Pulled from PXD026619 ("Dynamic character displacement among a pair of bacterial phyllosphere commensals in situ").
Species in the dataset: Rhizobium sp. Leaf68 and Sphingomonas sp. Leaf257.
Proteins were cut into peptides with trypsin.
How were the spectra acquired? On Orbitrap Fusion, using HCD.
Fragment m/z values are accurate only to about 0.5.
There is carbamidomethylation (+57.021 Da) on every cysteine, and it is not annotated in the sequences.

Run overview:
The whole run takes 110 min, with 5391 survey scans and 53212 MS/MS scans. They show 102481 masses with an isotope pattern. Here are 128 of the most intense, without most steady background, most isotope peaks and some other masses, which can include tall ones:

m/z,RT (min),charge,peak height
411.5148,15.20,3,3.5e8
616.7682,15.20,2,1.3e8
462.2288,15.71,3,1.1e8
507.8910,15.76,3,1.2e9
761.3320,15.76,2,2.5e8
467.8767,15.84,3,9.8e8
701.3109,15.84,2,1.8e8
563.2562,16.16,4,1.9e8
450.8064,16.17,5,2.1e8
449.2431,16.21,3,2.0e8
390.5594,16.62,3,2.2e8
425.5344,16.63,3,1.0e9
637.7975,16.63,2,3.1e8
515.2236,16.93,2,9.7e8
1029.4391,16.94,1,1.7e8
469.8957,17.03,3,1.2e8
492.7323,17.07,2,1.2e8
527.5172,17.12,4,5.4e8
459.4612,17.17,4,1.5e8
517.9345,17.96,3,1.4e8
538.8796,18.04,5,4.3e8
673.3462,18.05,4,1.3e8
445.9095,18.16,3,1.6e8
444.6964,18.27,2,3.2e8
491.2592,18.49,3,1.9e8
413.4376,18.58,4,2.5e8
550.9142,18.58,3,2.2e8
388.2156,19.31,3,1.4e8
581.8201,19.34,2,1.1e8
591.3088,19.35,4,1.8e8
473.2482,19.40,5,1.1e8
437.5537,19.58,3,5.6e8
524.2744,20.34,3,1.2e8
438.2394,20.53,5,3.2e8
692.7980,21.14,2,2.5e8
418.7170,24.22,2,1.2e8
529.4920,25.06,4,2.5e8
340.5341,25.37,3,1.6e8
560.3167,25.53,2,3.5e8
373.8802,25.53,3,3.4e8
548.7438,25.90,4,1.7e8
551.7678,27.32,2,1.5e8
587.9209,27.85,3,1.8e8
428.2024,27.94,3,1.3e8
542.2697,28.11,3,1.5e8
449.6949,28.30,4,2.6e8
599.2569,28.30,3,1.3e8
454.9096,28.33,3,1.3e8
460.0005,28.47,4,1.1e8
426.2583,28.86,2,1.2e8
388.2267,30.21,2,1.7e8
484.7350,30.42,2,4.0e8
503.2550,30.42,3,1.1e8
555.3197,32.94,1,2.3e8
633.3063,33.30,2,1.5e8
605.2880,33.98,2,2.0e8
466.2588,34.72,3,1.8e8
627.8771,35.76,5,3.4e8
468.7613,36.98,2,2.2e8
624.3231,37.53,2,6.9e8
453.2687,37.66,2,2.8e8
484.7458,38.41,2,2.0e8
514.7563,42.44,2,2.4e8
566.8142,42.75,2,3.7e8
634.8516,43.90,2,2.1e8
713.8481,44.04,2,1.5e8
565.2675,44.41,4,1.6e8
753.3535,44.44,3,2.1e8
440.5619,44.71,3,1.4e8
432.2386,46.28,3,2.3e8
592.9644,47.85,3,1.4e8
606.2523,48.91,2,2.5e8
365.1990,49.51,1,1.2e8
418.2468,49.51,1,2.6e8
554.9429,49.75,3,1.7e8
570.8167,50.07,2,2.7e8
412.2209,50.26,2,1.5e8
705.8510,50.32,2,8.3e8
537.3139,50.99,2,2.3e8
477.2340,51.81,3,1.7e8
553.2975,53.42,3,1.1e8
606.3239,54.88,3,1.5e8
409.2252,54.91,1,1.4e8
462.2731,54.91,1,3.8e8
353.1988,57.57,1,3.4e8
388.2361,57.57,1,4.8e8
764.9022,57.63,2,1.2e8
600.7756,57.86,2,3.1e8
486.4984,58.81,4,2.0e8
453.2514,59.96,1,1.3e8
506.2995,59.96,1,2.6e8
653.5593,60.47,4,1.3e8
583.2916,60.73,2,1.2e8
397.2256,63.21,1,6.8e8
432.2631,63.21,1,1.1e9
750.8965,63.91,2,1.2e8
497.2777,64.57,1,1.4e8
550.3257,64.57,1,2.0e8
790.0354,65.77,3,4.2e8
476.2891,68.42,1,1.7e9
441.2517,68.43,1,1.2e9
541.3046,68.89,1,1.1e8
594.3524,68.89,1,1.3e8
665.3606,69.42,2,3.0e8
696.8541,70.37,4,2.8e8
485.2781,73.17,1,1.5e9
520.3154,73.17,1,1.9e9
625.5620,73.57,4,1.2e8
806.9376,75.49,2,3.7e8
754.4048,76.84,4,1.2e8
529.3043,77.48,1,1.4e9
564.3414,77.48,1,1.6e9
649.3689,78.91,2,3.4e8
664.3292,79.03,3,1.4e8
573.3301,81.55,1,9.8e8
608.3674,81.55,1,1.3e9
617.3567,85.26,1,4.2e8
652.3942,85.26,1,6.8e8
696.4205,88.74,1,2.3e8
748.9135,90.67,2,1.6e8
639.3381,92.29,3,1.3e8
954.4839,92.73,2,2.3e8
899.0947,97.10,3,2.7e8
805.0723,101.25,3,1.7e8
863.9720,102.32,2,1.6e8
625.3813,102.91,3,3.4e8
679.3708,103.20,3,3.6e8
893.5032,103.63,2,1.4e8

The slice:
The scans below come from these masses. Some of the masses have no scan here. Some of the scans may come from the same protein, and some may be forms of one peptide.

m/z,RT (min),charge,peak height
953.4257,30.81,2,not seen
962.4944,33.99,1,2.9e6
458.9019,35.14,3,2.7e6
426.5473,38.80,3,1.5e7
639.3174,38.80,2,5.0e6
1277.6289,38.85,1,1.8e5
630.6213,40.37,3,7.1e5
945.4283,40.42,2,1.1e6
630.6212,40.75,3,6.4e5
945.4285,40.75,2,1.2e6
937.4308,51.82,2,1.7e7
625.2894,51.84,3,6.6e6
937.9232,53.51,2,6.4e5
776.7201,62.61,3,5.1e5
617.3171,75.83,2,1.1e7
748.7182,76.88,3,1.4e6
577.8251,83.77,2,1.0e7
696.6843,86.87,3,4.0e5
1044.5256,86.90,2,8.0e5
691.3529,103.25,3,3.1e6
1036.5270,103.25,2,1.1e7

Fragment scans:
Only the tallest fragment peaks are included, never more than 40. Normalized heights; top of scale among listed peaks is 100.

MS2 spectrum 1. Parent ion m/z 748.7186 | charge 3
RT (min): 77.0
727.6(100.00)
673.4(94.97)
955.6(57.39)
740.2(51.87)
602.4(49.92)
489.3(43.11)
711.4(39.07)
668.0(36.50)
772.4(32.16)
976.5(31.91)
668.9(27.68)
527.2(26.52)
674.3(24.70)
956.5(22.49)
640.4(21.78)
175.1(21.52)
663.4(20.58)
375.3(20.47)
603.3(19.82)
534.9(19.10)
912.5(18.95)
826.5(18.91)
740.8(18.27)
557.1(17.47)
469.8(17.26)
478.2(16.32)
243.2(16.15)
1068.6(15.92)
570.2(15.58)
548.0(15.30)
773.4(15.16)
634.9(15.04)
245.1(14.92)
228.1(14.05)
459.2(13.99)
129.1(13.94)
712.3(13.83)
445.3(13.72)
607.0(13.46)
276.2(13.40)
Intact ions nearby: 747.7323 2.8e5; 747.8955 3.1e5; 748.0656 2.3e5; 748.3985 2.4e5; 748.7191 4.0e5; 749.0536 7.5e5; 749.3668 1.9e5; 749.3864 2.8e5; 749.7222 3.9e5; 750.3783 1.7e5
Ions assigned:
y1 175.1
y3 375.3
y4 489.3
y4++ 245.1
y5 602.4
y6 673.4
y7 772.4
y9 976.5
b4 527.2
b5 640.4
b6 711.4
b7 826.5
b8 955.6
b8++ 478.2
b9 1068.6
b9++ 534.9
b11++ 634.9
b12++ 663.4
a1 129.1
y5 isotope 603.3
y6 isotope 674.3
b6 isotope 712.3
y7 isotope 773.4
b8 isotope 956.5
Top candidate: RQNQLADEIEAGM(ox)VAINTVR (99%)

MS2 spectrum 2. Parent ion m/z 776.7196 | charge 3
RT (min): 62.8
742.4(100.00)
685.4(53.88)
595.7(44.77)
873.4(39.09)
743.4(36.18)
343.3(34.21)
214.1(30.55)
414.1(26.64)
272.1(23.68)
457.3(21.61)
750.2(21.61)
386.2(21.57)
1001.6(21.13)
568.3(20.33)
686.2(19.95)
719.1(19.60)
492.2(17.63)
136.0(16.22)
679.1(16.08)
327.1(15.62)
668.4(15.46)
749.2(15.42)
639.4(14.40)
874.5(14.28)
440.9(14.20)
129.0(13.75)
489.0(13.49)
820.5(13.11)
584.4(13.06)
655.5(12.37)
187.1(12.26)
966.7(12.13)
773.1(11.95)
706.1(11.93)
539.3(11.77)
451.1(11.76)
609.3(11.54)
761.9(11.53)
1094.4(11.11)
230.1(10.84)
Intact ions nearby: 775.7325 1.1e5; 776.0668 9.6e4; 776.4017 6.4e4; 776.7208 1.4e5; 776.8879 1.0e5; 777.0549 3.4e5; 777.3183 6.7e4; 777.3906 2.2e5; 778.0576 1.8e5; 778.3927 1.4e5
Ions assigned:
y2 272.1
y3 386.2
y4 457.3
y6 685.4
y6++ 343.3
y7 742.4
y8 873.4
y11++ 609.3
y19++ 1001.6
b3 214.1
b4 327.1
b6 568.3
b14-H2O++ 655.5
y7 isotope 743.4
y8 isotope 874.5
Top candidate: AAALKIGDGLSNDTQMGPMANPR (99%)

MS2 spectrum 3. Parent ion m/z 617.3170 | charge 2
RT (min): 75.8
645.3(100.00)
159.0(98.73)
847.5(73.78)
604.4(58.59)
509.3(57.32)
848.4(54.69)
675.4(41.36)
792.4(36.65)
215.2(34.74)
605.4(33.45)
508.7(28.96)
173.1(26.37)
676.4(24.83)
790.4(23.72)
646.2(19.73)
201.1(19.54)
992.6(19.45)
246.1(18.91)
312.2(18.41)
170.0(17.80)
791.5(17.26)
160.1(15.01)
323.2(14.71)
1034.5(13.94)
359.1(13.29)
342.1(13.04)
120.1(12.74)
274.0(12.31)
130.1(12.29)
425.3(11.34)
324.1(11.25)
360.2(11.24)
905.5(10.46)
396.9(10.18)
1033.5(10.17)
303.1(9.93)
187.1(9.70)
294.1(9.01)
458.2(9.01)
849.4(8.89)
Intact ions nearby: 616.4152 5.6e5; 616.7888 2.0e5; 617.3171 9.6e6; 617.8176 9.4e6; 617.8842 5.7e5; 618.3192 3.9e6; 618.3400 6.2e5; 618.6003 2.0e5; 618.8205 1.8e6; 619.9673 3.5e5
Ions assigned:
y2 246.1
y4 360.2
y6 604.4
y7 675.4
y8 790.4
y9 847.5
y10 1033.5
b2 201.1
y1-NH3 130.1
a2 173.1
a3 359.1
y3 or y6++ 303.1
imm. F 120.1
imm. W 159.0
Top candidate: LSWGDAPFGGVK (99%)

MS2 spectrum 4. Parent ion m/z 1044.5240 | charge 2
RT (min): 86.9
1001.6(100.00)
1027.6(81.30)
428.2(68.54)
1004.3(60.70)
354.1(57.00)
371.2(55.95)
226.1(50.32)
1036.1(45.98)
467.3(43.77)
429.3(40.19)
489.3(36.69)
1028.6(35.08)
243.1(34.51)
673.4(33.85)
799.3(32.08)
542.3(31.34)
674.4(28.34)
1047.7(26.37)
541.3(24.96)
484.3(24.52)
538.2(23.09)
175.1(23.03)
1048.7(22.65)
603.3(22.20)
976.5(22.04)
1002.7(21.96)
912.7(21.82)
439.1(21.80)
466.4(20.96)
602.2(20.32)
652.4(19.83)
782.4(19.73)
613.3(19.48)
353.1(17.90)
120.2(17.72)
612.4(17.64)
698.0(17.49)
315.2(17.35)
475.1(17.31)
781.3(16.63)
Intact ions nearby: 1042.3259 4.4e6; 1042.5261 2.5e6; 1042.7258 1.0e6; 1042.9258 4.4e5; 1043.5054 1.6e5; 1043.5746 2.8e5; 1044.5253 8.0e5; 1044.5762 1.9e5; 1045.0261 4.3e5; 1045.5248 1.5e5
Against scan 1, this peptide measures about 156.10 Da lighter. Recurring here: scan 1's y1, y4, y5, y6 and y9. Shifted by that mass: that scan's b4 to 371.2 (b3 here), b5 to 484.3 (b4 here), b8 to 799.3 (b7 here).
Ions assigned:
y1 175.1
y4 489.3
y5 602.2
y6 673.4
y9 976.5
y10 1047.7
b2 243.1
b3 371.2
b4 484.3
b7 799.3
b2-NH3 226.1
b3-H2O 353.1
b3-NH3 354.1
b4-H2O 466.4
b4-NH3 467.3
b5-NH3 538.2
b6-H2O 652.4
b7-H2O 781.3
b7-NH3 782.4
Top candidate: QNQLADEIEAGM(ox)VAINTVR (99%)

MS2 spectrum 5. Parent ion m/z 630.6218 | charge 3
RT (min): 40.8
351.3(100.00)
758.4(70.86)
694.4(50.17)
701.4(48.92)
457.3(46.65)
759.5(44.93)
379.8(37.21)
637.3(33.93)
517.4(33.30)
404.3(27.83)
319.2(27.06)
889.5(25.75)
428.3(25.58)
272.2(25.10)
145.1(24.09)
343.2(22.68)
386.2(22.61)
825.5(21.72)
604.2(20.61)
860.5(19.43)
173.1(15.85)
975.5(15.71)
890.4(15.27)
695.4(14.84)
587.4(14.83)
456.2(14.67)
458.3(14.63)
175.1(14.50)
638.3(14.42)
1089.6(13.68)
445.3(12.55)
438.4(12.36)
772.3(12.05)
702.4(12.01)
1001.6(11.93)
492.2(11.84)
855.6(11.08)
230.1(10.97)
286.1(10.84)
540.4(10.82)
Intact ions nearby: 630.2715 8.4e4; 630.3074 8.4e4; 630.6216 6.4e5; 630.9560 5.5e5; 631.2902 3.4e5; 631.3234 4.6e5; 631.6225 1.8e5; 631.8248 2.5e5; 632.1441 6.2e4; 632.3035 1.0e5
Relative to scan 2, the neutral mass is about 438.29 Da lighter. The peaks in common include that scan's y2, y3 and y4.
Ions assigned:
y1 175.1
y2 272.2
y3 386.2
y4 457.3
y5 604.2
y6 701.4
y6++ 351.3
y7 758.4
y7++ 379.8
y8 889.5
y8++ 445.3
y16++ 860.5
b3 286.1
b4 343.2
b5 456.2
b8 772.3
b10 1001.6
b10-H2O++ 492.2
a5 or b9-H2O++ 428.3
y4 isotope 458.3
y6 isotope 702.4
y7 isotope 759.5
y8 isotope 890.4
Top candidate: IGDGLSNDTQMGPM(ox)ANPR (99%)

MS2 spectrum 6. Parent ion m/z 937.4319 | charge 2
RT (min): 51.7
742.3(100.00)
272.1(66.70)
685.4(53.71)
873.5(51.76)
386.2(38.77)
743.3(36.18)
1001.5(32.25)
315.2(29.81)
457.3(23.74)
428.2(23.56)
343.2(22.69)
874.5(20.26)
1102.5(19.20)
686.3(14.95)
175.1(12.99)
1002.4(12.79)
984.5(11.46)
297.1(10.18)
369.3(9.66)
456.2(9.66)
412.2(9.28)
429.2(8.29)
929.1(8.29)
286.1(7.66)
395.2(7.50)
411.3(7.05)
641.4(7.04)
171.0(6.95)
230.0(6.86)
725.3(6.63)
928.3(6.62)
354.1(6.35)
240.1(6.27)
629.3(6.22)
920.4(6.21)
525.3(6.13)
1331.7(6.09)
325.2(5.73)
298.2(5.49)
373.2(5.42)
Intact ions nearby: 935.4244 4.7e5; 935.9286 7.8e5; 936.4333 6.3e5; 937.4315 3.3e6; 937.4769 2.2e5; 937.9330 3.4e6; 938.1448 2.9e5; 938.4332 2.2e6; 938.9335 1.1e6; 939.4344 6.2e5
Compared with scan 5, this peptide measures about 15.99 Da lighter. Shared peaks include that scan's b3, b4, b5, y1, y2, y3 and y4. Moved by the same mass: scan 5's y6 to 685.4, y7 to 742.3, y8 to 873.5.
Ions assigned:
y1 175.1
y2 272.1
y3 386.2
y4 457.3
y6 685.4
y7 742.3
y8 873.5
y9 1001.5
y10 1102.5
y12 1331.7
b2 171.0
b3 286.1
b4 343.2
b5 456.2
y7-NH3 725.3
b4-H2O 325.2
b6-H2O 525.3
a4 315.2
a5 428.2
a7 629.3
y9-NH3 or b10-NH3 984.5
parent-H2O++ 928.3
y6 isotope 686.3
y7 isotope 743.3
y8 isotope 874.5
y9 isotope 1002.4
Top candidate: IGDGLSNDTQMGPMANPR (99%)

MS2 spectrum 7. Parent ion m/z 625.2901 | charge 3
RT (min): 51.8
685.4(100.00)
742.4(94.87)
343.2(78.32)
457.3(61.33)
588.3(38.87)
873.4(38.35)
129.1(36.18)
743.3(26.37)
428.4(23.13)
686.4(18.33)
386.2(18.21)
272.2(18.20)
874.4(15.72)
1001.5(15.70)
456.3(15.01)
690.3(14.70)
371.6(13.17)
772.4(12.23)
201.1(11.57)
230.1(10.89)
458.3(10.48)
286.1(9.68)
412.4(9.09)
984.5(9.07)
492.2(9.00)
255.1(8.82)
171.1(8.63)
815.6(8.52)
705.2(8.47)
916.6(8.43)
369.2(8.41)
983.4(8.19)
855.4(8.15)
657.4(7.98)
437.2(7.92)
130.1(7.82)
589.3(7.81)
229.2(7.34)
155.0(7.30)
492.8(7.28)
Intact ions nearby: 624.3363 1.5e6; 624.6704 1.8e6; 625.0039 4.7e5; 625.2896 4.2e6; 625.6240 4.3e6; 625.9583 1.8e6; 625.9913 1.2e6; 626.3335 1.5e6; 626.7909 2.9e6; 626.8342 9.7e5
The same neutral mass as scan 6, in a different charge state and at about the same time. The peaks in common include scan 6's b3, b4, b5, y2, y3, y4, y6 and y7.
Ions assigned:
y2 272.2
y3 386.2
y4 457.3
y4++ 229.2
y5 588.3
y6 685.4
y7 742.4
b2 171.1
b3 286.1
b4 343.2
b5 456.3
b8 772.4
y2-NH3 255.1
y3-NH3 369.2
b10-H2O++ or y9-H2O++ 492.2
b9-H2O or y8-H2O 855.4
y8 or b9 873.4
y9 or b10 1001.5
y4 isotope 458.3
y5 isotope 589.3
y6 isotope 686.4
y7 isotope 743.3
Top candidate: IGDGLSNDTQMGPMANPR (99%)

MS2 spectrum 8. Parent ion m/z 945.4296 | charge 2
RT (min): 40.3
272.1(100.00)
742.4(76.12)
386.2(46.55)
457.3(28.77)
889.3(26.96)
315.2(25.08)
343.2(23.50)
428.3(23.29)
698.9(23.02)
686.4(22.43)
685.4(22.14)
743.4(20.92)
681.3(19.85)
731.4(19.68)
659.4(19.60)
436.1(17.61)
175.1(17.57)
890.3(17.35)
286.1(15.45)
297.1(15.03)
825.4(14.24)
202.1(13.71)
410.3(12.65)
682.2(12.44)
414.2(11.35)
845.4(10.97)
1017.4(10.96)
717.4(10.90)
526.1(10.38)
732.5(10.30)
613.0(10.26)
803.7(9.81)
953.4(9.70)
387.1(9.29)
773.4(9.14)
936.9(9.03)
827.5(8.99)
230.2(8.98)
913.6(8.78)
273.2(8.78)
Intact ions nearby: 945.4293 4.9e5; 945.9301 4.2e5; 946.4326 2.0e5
Same neutral mass as scan 5, in a different charge state and at about the same time. A modification may sit on another residue here, which would move the fragments between the two sites. The peaks in common include that scan's b3, b4, y1, y2, y3 and y4.
Ions assigned:
y1 175.1
y2 272.1
y3 386.2
y4 457.3
y6 685.4
y7 742.4
y9 1017.4
b3 286.1
b4 343.2
a4 315.2
a5 428.3
a9 845.4
y3 isotope 387.1
y7 isotope 743.4
Top candidate: IGDGLSNDTQM(ox)GPMANPR (99%)

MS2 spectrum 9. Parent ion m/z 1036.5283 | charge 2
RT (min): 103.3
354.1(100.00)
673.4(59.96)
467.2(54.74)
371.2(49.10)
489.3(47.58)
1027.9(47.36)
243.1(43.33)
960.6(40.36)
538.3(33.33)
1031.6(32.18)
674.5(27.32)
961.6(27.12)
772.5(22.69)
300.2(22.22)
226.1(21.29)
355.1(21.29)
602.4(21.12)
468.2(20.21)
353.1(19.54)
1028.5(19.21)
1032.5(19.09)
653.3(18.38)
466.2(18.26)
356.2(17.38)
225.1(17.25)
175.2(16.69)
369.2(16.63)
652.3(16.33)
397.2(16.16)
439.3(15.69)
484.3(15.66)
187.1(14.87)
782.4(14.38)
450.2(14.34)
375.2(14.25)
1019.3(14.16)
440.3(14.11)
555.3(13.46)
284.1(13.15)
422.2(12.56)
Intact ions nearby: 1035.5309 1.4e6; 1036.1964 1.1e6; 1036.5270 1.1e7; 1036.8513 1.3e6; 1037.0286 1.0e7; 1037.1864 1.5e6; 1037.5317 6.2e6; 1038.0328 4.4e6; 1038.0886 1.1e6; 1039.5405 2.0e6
Compared with scan 4, this peptide measures about 15.99 Da lighter. The peaks in common include scan 4's b2, b3, b4, y1, y4, y5 and y6. Moved by the same mass: scan 4's y9 to 960.6, y10 to 1031.6.
Ions assigned:
y1 175.2
y3 375.2
y4 489.3
y5 602.4
y6 673.4
y7 772.5
y9 960.6
y10 1031.6
b2 243.1
b3 371.2
b4 484.3
b5 555.3
b2-H2O 225.1
b2-NH3 226.1
b3-H2O 353.1
b3-NH3 354.1
b4-H2O 466.2
b4-NH3 467.2
b5-NH3 538.3
b6-H2O 652.3
b6-NH3 653.3
b7-NH3 782.4
parent-H2O++ 1027.9
b3-NH3 isotope 355.1
b4-NH3 isotope 468.2
y6 isotope 674.5
y9 isotope 961.6
y10 isotope 1032.5
Top candidate: QNQLADEIEAGMVAINTVR (99%)

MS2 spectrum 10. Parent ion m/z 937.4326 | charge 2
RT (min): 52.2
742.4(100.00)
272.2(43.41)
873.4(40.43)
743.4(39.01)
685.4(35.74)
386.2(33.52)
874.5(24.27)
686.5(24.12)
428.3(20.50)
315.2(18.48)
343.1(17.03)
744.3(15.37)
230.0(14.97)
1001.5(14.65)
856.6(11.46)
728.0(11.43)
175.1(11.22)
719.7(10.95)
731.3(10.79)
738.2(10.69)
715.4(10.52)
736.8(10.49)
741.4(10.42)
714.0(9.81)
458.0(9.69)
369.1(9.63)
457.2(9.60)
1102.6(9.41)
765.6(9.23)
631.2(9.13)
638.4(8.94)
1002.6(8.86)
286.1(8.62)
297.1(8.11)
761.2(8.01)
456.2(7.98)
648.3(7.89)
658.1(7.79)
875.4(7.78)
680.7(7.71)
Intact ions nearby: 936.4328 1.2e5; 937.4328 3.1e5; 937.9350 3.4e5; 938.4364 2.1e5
The same precursor as scan 6 and at about the same time. Recurring here: that scan's y1, y2, y3, y4, y6, y7, y9 and y10.
Ions assigned:
y1 175.1
y2 272.2
y3 386.2
y4 457.2
y6 685.4
y7 742.4
y9 1001.5
y10 1102.6
b3 286.1
b4 343.1
b5 456.2
a4 315.2
a5 428.3
y8 or b9 873.4
y7 isotope 743.4
y9 isotope 1002.6
Top candidate: IGDGLSNDTQMGPMANPR (99%)

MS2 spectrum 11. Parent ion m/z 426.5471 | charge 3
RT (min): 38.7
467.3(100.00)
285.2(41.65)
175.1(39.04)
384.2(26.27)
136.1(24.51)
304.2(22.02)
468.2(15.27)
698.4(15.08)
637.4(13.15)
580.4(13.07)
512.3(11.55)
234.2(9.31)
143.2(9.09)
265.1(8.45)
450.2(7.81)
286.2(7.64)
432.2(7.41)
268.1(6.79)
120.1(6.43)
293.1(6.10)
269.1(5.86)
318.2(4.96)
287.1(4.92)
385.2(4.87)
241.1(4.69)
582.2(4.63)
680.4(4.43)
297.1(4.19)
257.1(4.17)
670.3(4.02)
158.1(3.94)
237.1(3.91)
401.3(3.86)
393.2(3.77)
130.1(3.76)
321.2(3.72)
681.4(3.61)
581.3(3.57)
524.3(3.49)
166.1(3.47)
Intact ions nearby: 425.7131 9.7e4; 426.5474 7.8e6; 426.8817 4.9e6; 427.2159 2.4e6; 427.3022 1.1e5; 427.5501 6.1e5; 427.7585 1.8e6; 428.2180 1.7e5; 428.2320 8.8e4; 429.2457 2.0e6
Ions assigned:
y1 175.1
y2 304.2
y3 467.3
y3++ 234.2
y4 580.4
y5 637.4
b2 285.2
b2++ 143.2
b3 384.2
b4 512.3
b5++ 321.2
b6 698.4
y3-NH3 450.2
b6-H2O 680.4
imm. Y 136.1
b3 isotope 385.2
y3 isotope 468.2
y4 isotope 581.3
Top candidate: FHVQEGIYER (99%)

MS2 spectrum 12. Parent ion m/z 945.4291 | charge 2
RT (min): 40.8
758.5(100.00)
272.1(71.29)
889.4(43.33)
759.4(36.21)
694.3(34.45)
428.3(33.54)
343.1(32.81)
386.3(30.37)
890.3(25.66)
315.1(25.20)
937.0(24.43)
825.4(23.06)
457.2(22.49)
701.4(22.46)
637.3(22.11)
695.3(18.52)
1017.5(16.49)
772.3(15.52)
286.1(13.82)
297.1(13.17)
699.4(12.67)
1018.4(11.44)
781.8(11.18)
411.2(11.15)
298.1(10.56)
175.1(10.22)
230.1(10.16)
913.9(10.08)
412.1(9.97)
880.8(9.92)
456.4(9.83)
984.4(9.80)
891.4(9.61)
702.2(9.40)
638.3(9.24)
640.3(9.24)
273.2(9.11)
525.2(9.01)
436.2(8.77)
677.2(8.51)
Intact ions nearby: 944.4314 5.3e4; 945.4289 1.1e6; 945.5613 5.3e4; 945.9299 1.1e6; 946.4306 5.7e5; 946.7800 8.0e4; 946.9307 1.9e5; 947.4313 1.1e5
The same neutral mass as scan 5, at another charge and at about the same time. Shared peaks include scan 5's b8, y1, y2, y3, y4, y6, y7 and y8.
Ions assigned:
y1 175.1
y2 272.1
y3 386.3
y4 457.2
y6 701.4
y7 758.5
y8 889.4
y9 1017.5
b3 286.1
b4 343.1
b5 456.4
b8 772.3
b6-H2O 525.2
b7-NH3 640.3
b10-NH3 984.4
a4 315.1
a5 428.3
y6 isotope 702.2
y7 isotope 759.4
y8 isotope 890.3
y9 isotope 1018.4
Top candidate: IGDGLSNDTQMGPM(ox)ANPR (99%)

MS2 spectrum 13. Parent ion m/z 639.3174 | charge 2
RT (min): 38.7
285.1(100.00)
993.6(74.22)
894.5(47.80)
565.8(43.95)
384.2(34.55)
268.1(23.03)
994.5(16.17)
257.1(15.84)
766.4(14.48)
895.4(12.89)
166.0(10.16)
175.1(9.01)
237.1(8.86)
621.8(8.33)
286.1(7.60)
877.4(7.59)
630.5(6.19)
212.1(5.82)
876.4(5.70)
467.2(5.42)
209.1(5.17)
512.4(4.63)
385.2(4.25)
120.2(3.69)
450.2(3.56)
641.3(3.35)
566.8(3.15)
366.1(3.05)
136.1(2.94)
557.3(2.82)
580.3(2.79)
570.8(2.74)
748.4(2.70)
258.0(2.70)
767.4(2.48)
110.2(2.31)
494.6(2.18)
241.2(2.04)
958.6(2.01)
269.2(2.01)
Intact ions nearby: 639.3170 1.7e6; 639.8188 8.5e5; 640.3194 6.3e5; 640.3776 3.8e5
The same neutral mass as scan 11, at another charge and at about the same time. The peaks in common include scan 11's b2, b3, b4, y1, y3 and y4.
Ions assigned:
y1 175.1
y3 467.2
y4 580.3
y6 766.4
y7 894.5
y8 993.6
y9++ 565.8
b2 285.1
b3 384.2
b4 512.4
b5 641.3
y3-NH3 450.2
y6-H2O 748.4
y7-H2O 876.4
y7-NH3 877.4
b2-NH3 268.1
b3-H2O 366.1
a2 257.1
parent-H2O++ 630.5
imm. Y 136.1
b3 isotope 385.2
y6 isotope 767.4
y7 isotope 895.4
y8 isotope 994.5
Top candidate: FHVQEGIYER (99%)

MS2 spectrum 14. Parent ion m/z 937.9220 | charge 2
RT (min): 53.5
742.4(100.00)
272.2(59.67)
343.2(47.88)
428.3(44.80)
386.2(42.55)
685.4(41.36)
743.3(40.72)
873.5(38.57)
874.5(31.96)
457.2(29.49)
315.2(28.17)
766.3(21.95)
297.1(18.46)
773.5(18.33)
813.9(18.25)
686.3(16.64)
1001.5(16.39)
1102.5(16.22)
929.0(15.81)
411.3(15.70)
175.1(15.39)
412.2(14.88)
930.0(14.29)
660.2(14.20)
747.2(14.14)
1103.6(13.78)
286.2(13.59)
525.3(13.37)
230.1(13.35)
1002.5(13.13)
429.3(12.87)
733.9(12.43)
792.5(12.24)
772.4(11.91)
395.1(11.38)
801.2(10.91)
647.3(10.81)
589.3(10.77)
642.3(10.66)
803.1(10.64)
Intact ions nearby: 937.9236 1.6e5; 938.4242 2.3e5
Relative to scan 10, the neutral mass is about 0.98 Da heavier. Shared peaks include that scan's y1, y2, y3, y4, y6, y7, y9 and y10.
Ions assigned:
y1 175.1
y2 272.2
y3 386.2
y4 457.2
y6 685.4
y7 742.4
y8 873.5
y9 1001.5
y10 1102.5
b3 286.2
b4 343.2
b10 1002.5
b6-H2O 525.3
a4 315.2
a5 428.3
parent-H2O++ 929.0
y6 isotope 686.3
y7 isotope 743.3
y10 isotope 1103.6
Top candidate: IGDGLSN(deam)DTQMGPMANPR (70%) or IGDGLSNDTQ(deam)MGPMANPR (15%)
Localization is not certain.

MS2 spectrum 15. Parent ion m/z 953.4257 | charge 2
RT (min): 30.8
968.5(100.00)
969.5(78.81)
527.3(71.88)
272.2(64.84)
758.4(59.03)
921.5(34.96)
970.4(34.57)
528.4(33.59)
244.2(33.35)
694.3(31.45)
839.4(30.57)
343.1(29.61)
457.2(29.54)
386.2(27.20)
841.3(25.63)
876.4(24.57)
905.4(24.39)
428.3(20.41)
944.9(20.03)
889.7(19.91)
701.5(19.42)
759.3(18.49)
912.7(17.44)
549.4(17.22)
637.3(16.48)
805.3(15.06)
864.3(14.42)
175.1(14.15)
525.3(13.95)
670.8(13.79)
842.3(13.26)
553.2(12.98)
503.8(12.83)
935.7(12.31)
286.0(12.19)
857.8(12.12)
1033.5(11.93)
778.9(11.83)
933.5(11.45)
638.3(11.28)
Against scan 8, the neutral mass is about 15.99 Da heavier. The peaks in common include scan 8's b3, b4, y1, y2, y3 and y4. Shifted by that mass: that scan's y6 to 701.5, y7 to 758.4, y9 to 1033.5.
Ions assigned:
y1 175.1
y2 272.2
y3 386.2
y4 457.2
y6 701.5
y7 758.4
y8 905.4
y9 1033.5
b3 286.0
b4 343.1
b6-H2O 525.3
a5 428.3
y7 isotope 759.3
Top candidate: IGDGLSNDTQM(ox)GPM(ox)ANPR (99%)

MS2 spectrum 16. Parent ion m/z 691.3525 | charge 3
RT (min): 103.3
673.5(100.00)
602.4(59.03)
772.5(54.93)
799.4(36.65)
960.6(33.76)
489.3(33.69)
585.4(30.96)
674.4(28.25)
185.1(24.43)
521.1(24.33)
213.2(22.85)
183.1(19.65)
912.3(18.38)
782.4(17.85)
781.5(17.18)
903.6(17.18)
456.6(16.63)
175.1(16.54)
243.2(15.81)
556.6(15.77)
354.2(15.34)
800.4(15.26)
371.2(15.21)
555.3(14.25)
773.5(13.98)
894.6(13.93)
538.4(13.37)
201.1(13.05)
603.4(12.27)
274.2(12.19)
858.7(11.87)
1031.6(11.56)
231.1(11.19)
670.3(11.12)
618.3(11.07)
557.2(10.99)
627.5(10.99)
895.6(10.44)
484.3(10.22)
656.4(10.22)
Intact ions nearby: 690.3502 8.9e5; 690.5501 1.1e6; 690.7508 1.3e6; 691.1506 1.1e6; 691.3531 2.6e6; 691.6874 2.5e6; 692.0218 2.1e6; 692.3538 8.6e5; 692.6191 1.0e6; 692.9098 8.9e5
The same neutral mass as scan 9, in a different charge state and at about the same time. Shared peaks include scan 9's b5, y1, y4, y5, y6, y7, y9 and y10.
Ions assigned:
y1 175.1
y2 274.2
y4 489.3
y5 602.4
y6 673.5
y7 772.5
y8 903.6
y9 960.6
y10 1031.6
b2 243.2
b3 371.2
b4 484.3
b5 555.3
b6 670.3
b7 799.4
b8 912.3
b11++ 585.4
y6-NH3 656.4
b3-NH3 354.2
b5-NH3 538.4
b7-NH3 782.4
y5 isotope 603.4
y6 isotope 674.4
y7 isotope 773.5
b7 isotope 800.4
Top candidate: QNQLADEIEAGMVAINTVR (99%)

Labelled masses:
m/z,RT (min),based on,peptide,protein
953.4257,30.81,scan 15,IGDGLSNDTQM(ox)GPM(ox)ANPR,NAD-dependent succinate-semialdehyde dehydrogenase (A0ABU5LP03)
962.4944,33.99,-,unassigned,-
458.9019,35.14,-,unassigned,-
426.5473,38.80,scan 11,FHVQEGIYER,NAD-dependent succinate-semialdehyde dehydrogenase (A0ABU5LP03)
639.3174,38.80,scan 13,FHVQEGIYER,NAD-dependent succinate-semialdehyde dehydrogenase (A0ABU5LP03)
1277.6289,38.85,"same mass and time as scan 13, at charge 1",FHVQEGIYER,NAD-dependent succinate-semialdehyde dehydrogenase (A0ABU5LP03)
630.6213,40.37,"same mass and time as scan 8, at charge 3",IGDGLSNDTQM(ox)GPMANPR,NAD-dependent succinate-semialdehyde dehydrogenase (A0ABU5LP03)
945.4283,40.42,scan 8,IGDGLSNDTQM(ox)GPMANPR,NAD-dependent succinate-semialdehyde dehydrogenase (A0ABU5LP03)
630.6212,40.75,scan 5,IGDGLSNDTQMGPM(ox)ANPR,NAD-dependent succinate-semialdehyde dehydrogenase (A0ABU5LP03)
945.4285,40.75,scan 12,IGDGLSNDTQMGPM(ox)ANPR,NAD-dependent succinate-semialdehyde dehydrogenase (A0ABU5LP03)
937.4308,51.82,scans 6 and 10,IGDGLSNDTQMGPMANPR,NAD-dependent succinate-semialdehyde dehydrogenase (A0ABU5LP03)
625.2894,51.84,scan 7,IGDGLSNDTQMGPMANPR,NAD-dependent succinate-semialdehyde dehydrogenase (A0ABU5LP03)
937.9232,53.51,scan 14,IGDGLSN(deam)DTQMGPMANPR (site uncertain),NAD-dependent succinate-semialdehyde dehydrogenase (A0ABU5LP03)
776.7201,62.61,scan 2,AAALKIGDGLSNDTQMGPMANPR,NAD-dependent succinate-semialdehyde dehydrogenase (A0ABU5LP03)
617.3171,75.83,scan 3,LSWGDAPFGGVK,NAD-dependent succinate-semialdehyde dehydrogenase (A0ABU5LP03)
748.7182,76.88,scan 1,RQNQLADEIEAGM(ox)VAINTVR,NAD-dependent succinate-semialdehyde dehydrogenase (A0ABU5LP03)
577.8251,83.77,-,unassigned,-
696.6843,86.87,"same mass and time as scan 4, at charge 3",QNQLADEIEAGM(ox)VAINTVR,NAD-dependent succinate-semialdehyde dehydrogenase (A0ABU5LP03)
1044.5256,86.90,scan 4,QNQLADEIEAGM(ox)VAINTVR,NAD-dependent succinate-semialdehyde dehydrogenase (A0ABU5LP03)
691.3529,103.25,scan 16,QNQLADEIEAGMVAINTVR,NAD-dependent succinate-semialdehyde dehydrogenase (A0ABU5LP03)
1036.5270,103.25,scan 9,QNQLADEIEAGMVAINTVR,NAD-dependent succinate-semialdehyde dehydrogenase (A0ABU5LP03)

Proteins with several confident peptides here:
- Scans 1, 2, 3, 4, 5, 6, 7, 8, 9, 10, 11, 12, 13, 14, 15 and 16: 6 peptides of NAD-dependent succinate-semialdehyde dehydrogenase (N4G62_06415, A0ABU5LP03, Sphingomonas sanguinis). These scans cover residues 293-302, 311-333 and 423-454 of its 479 residues.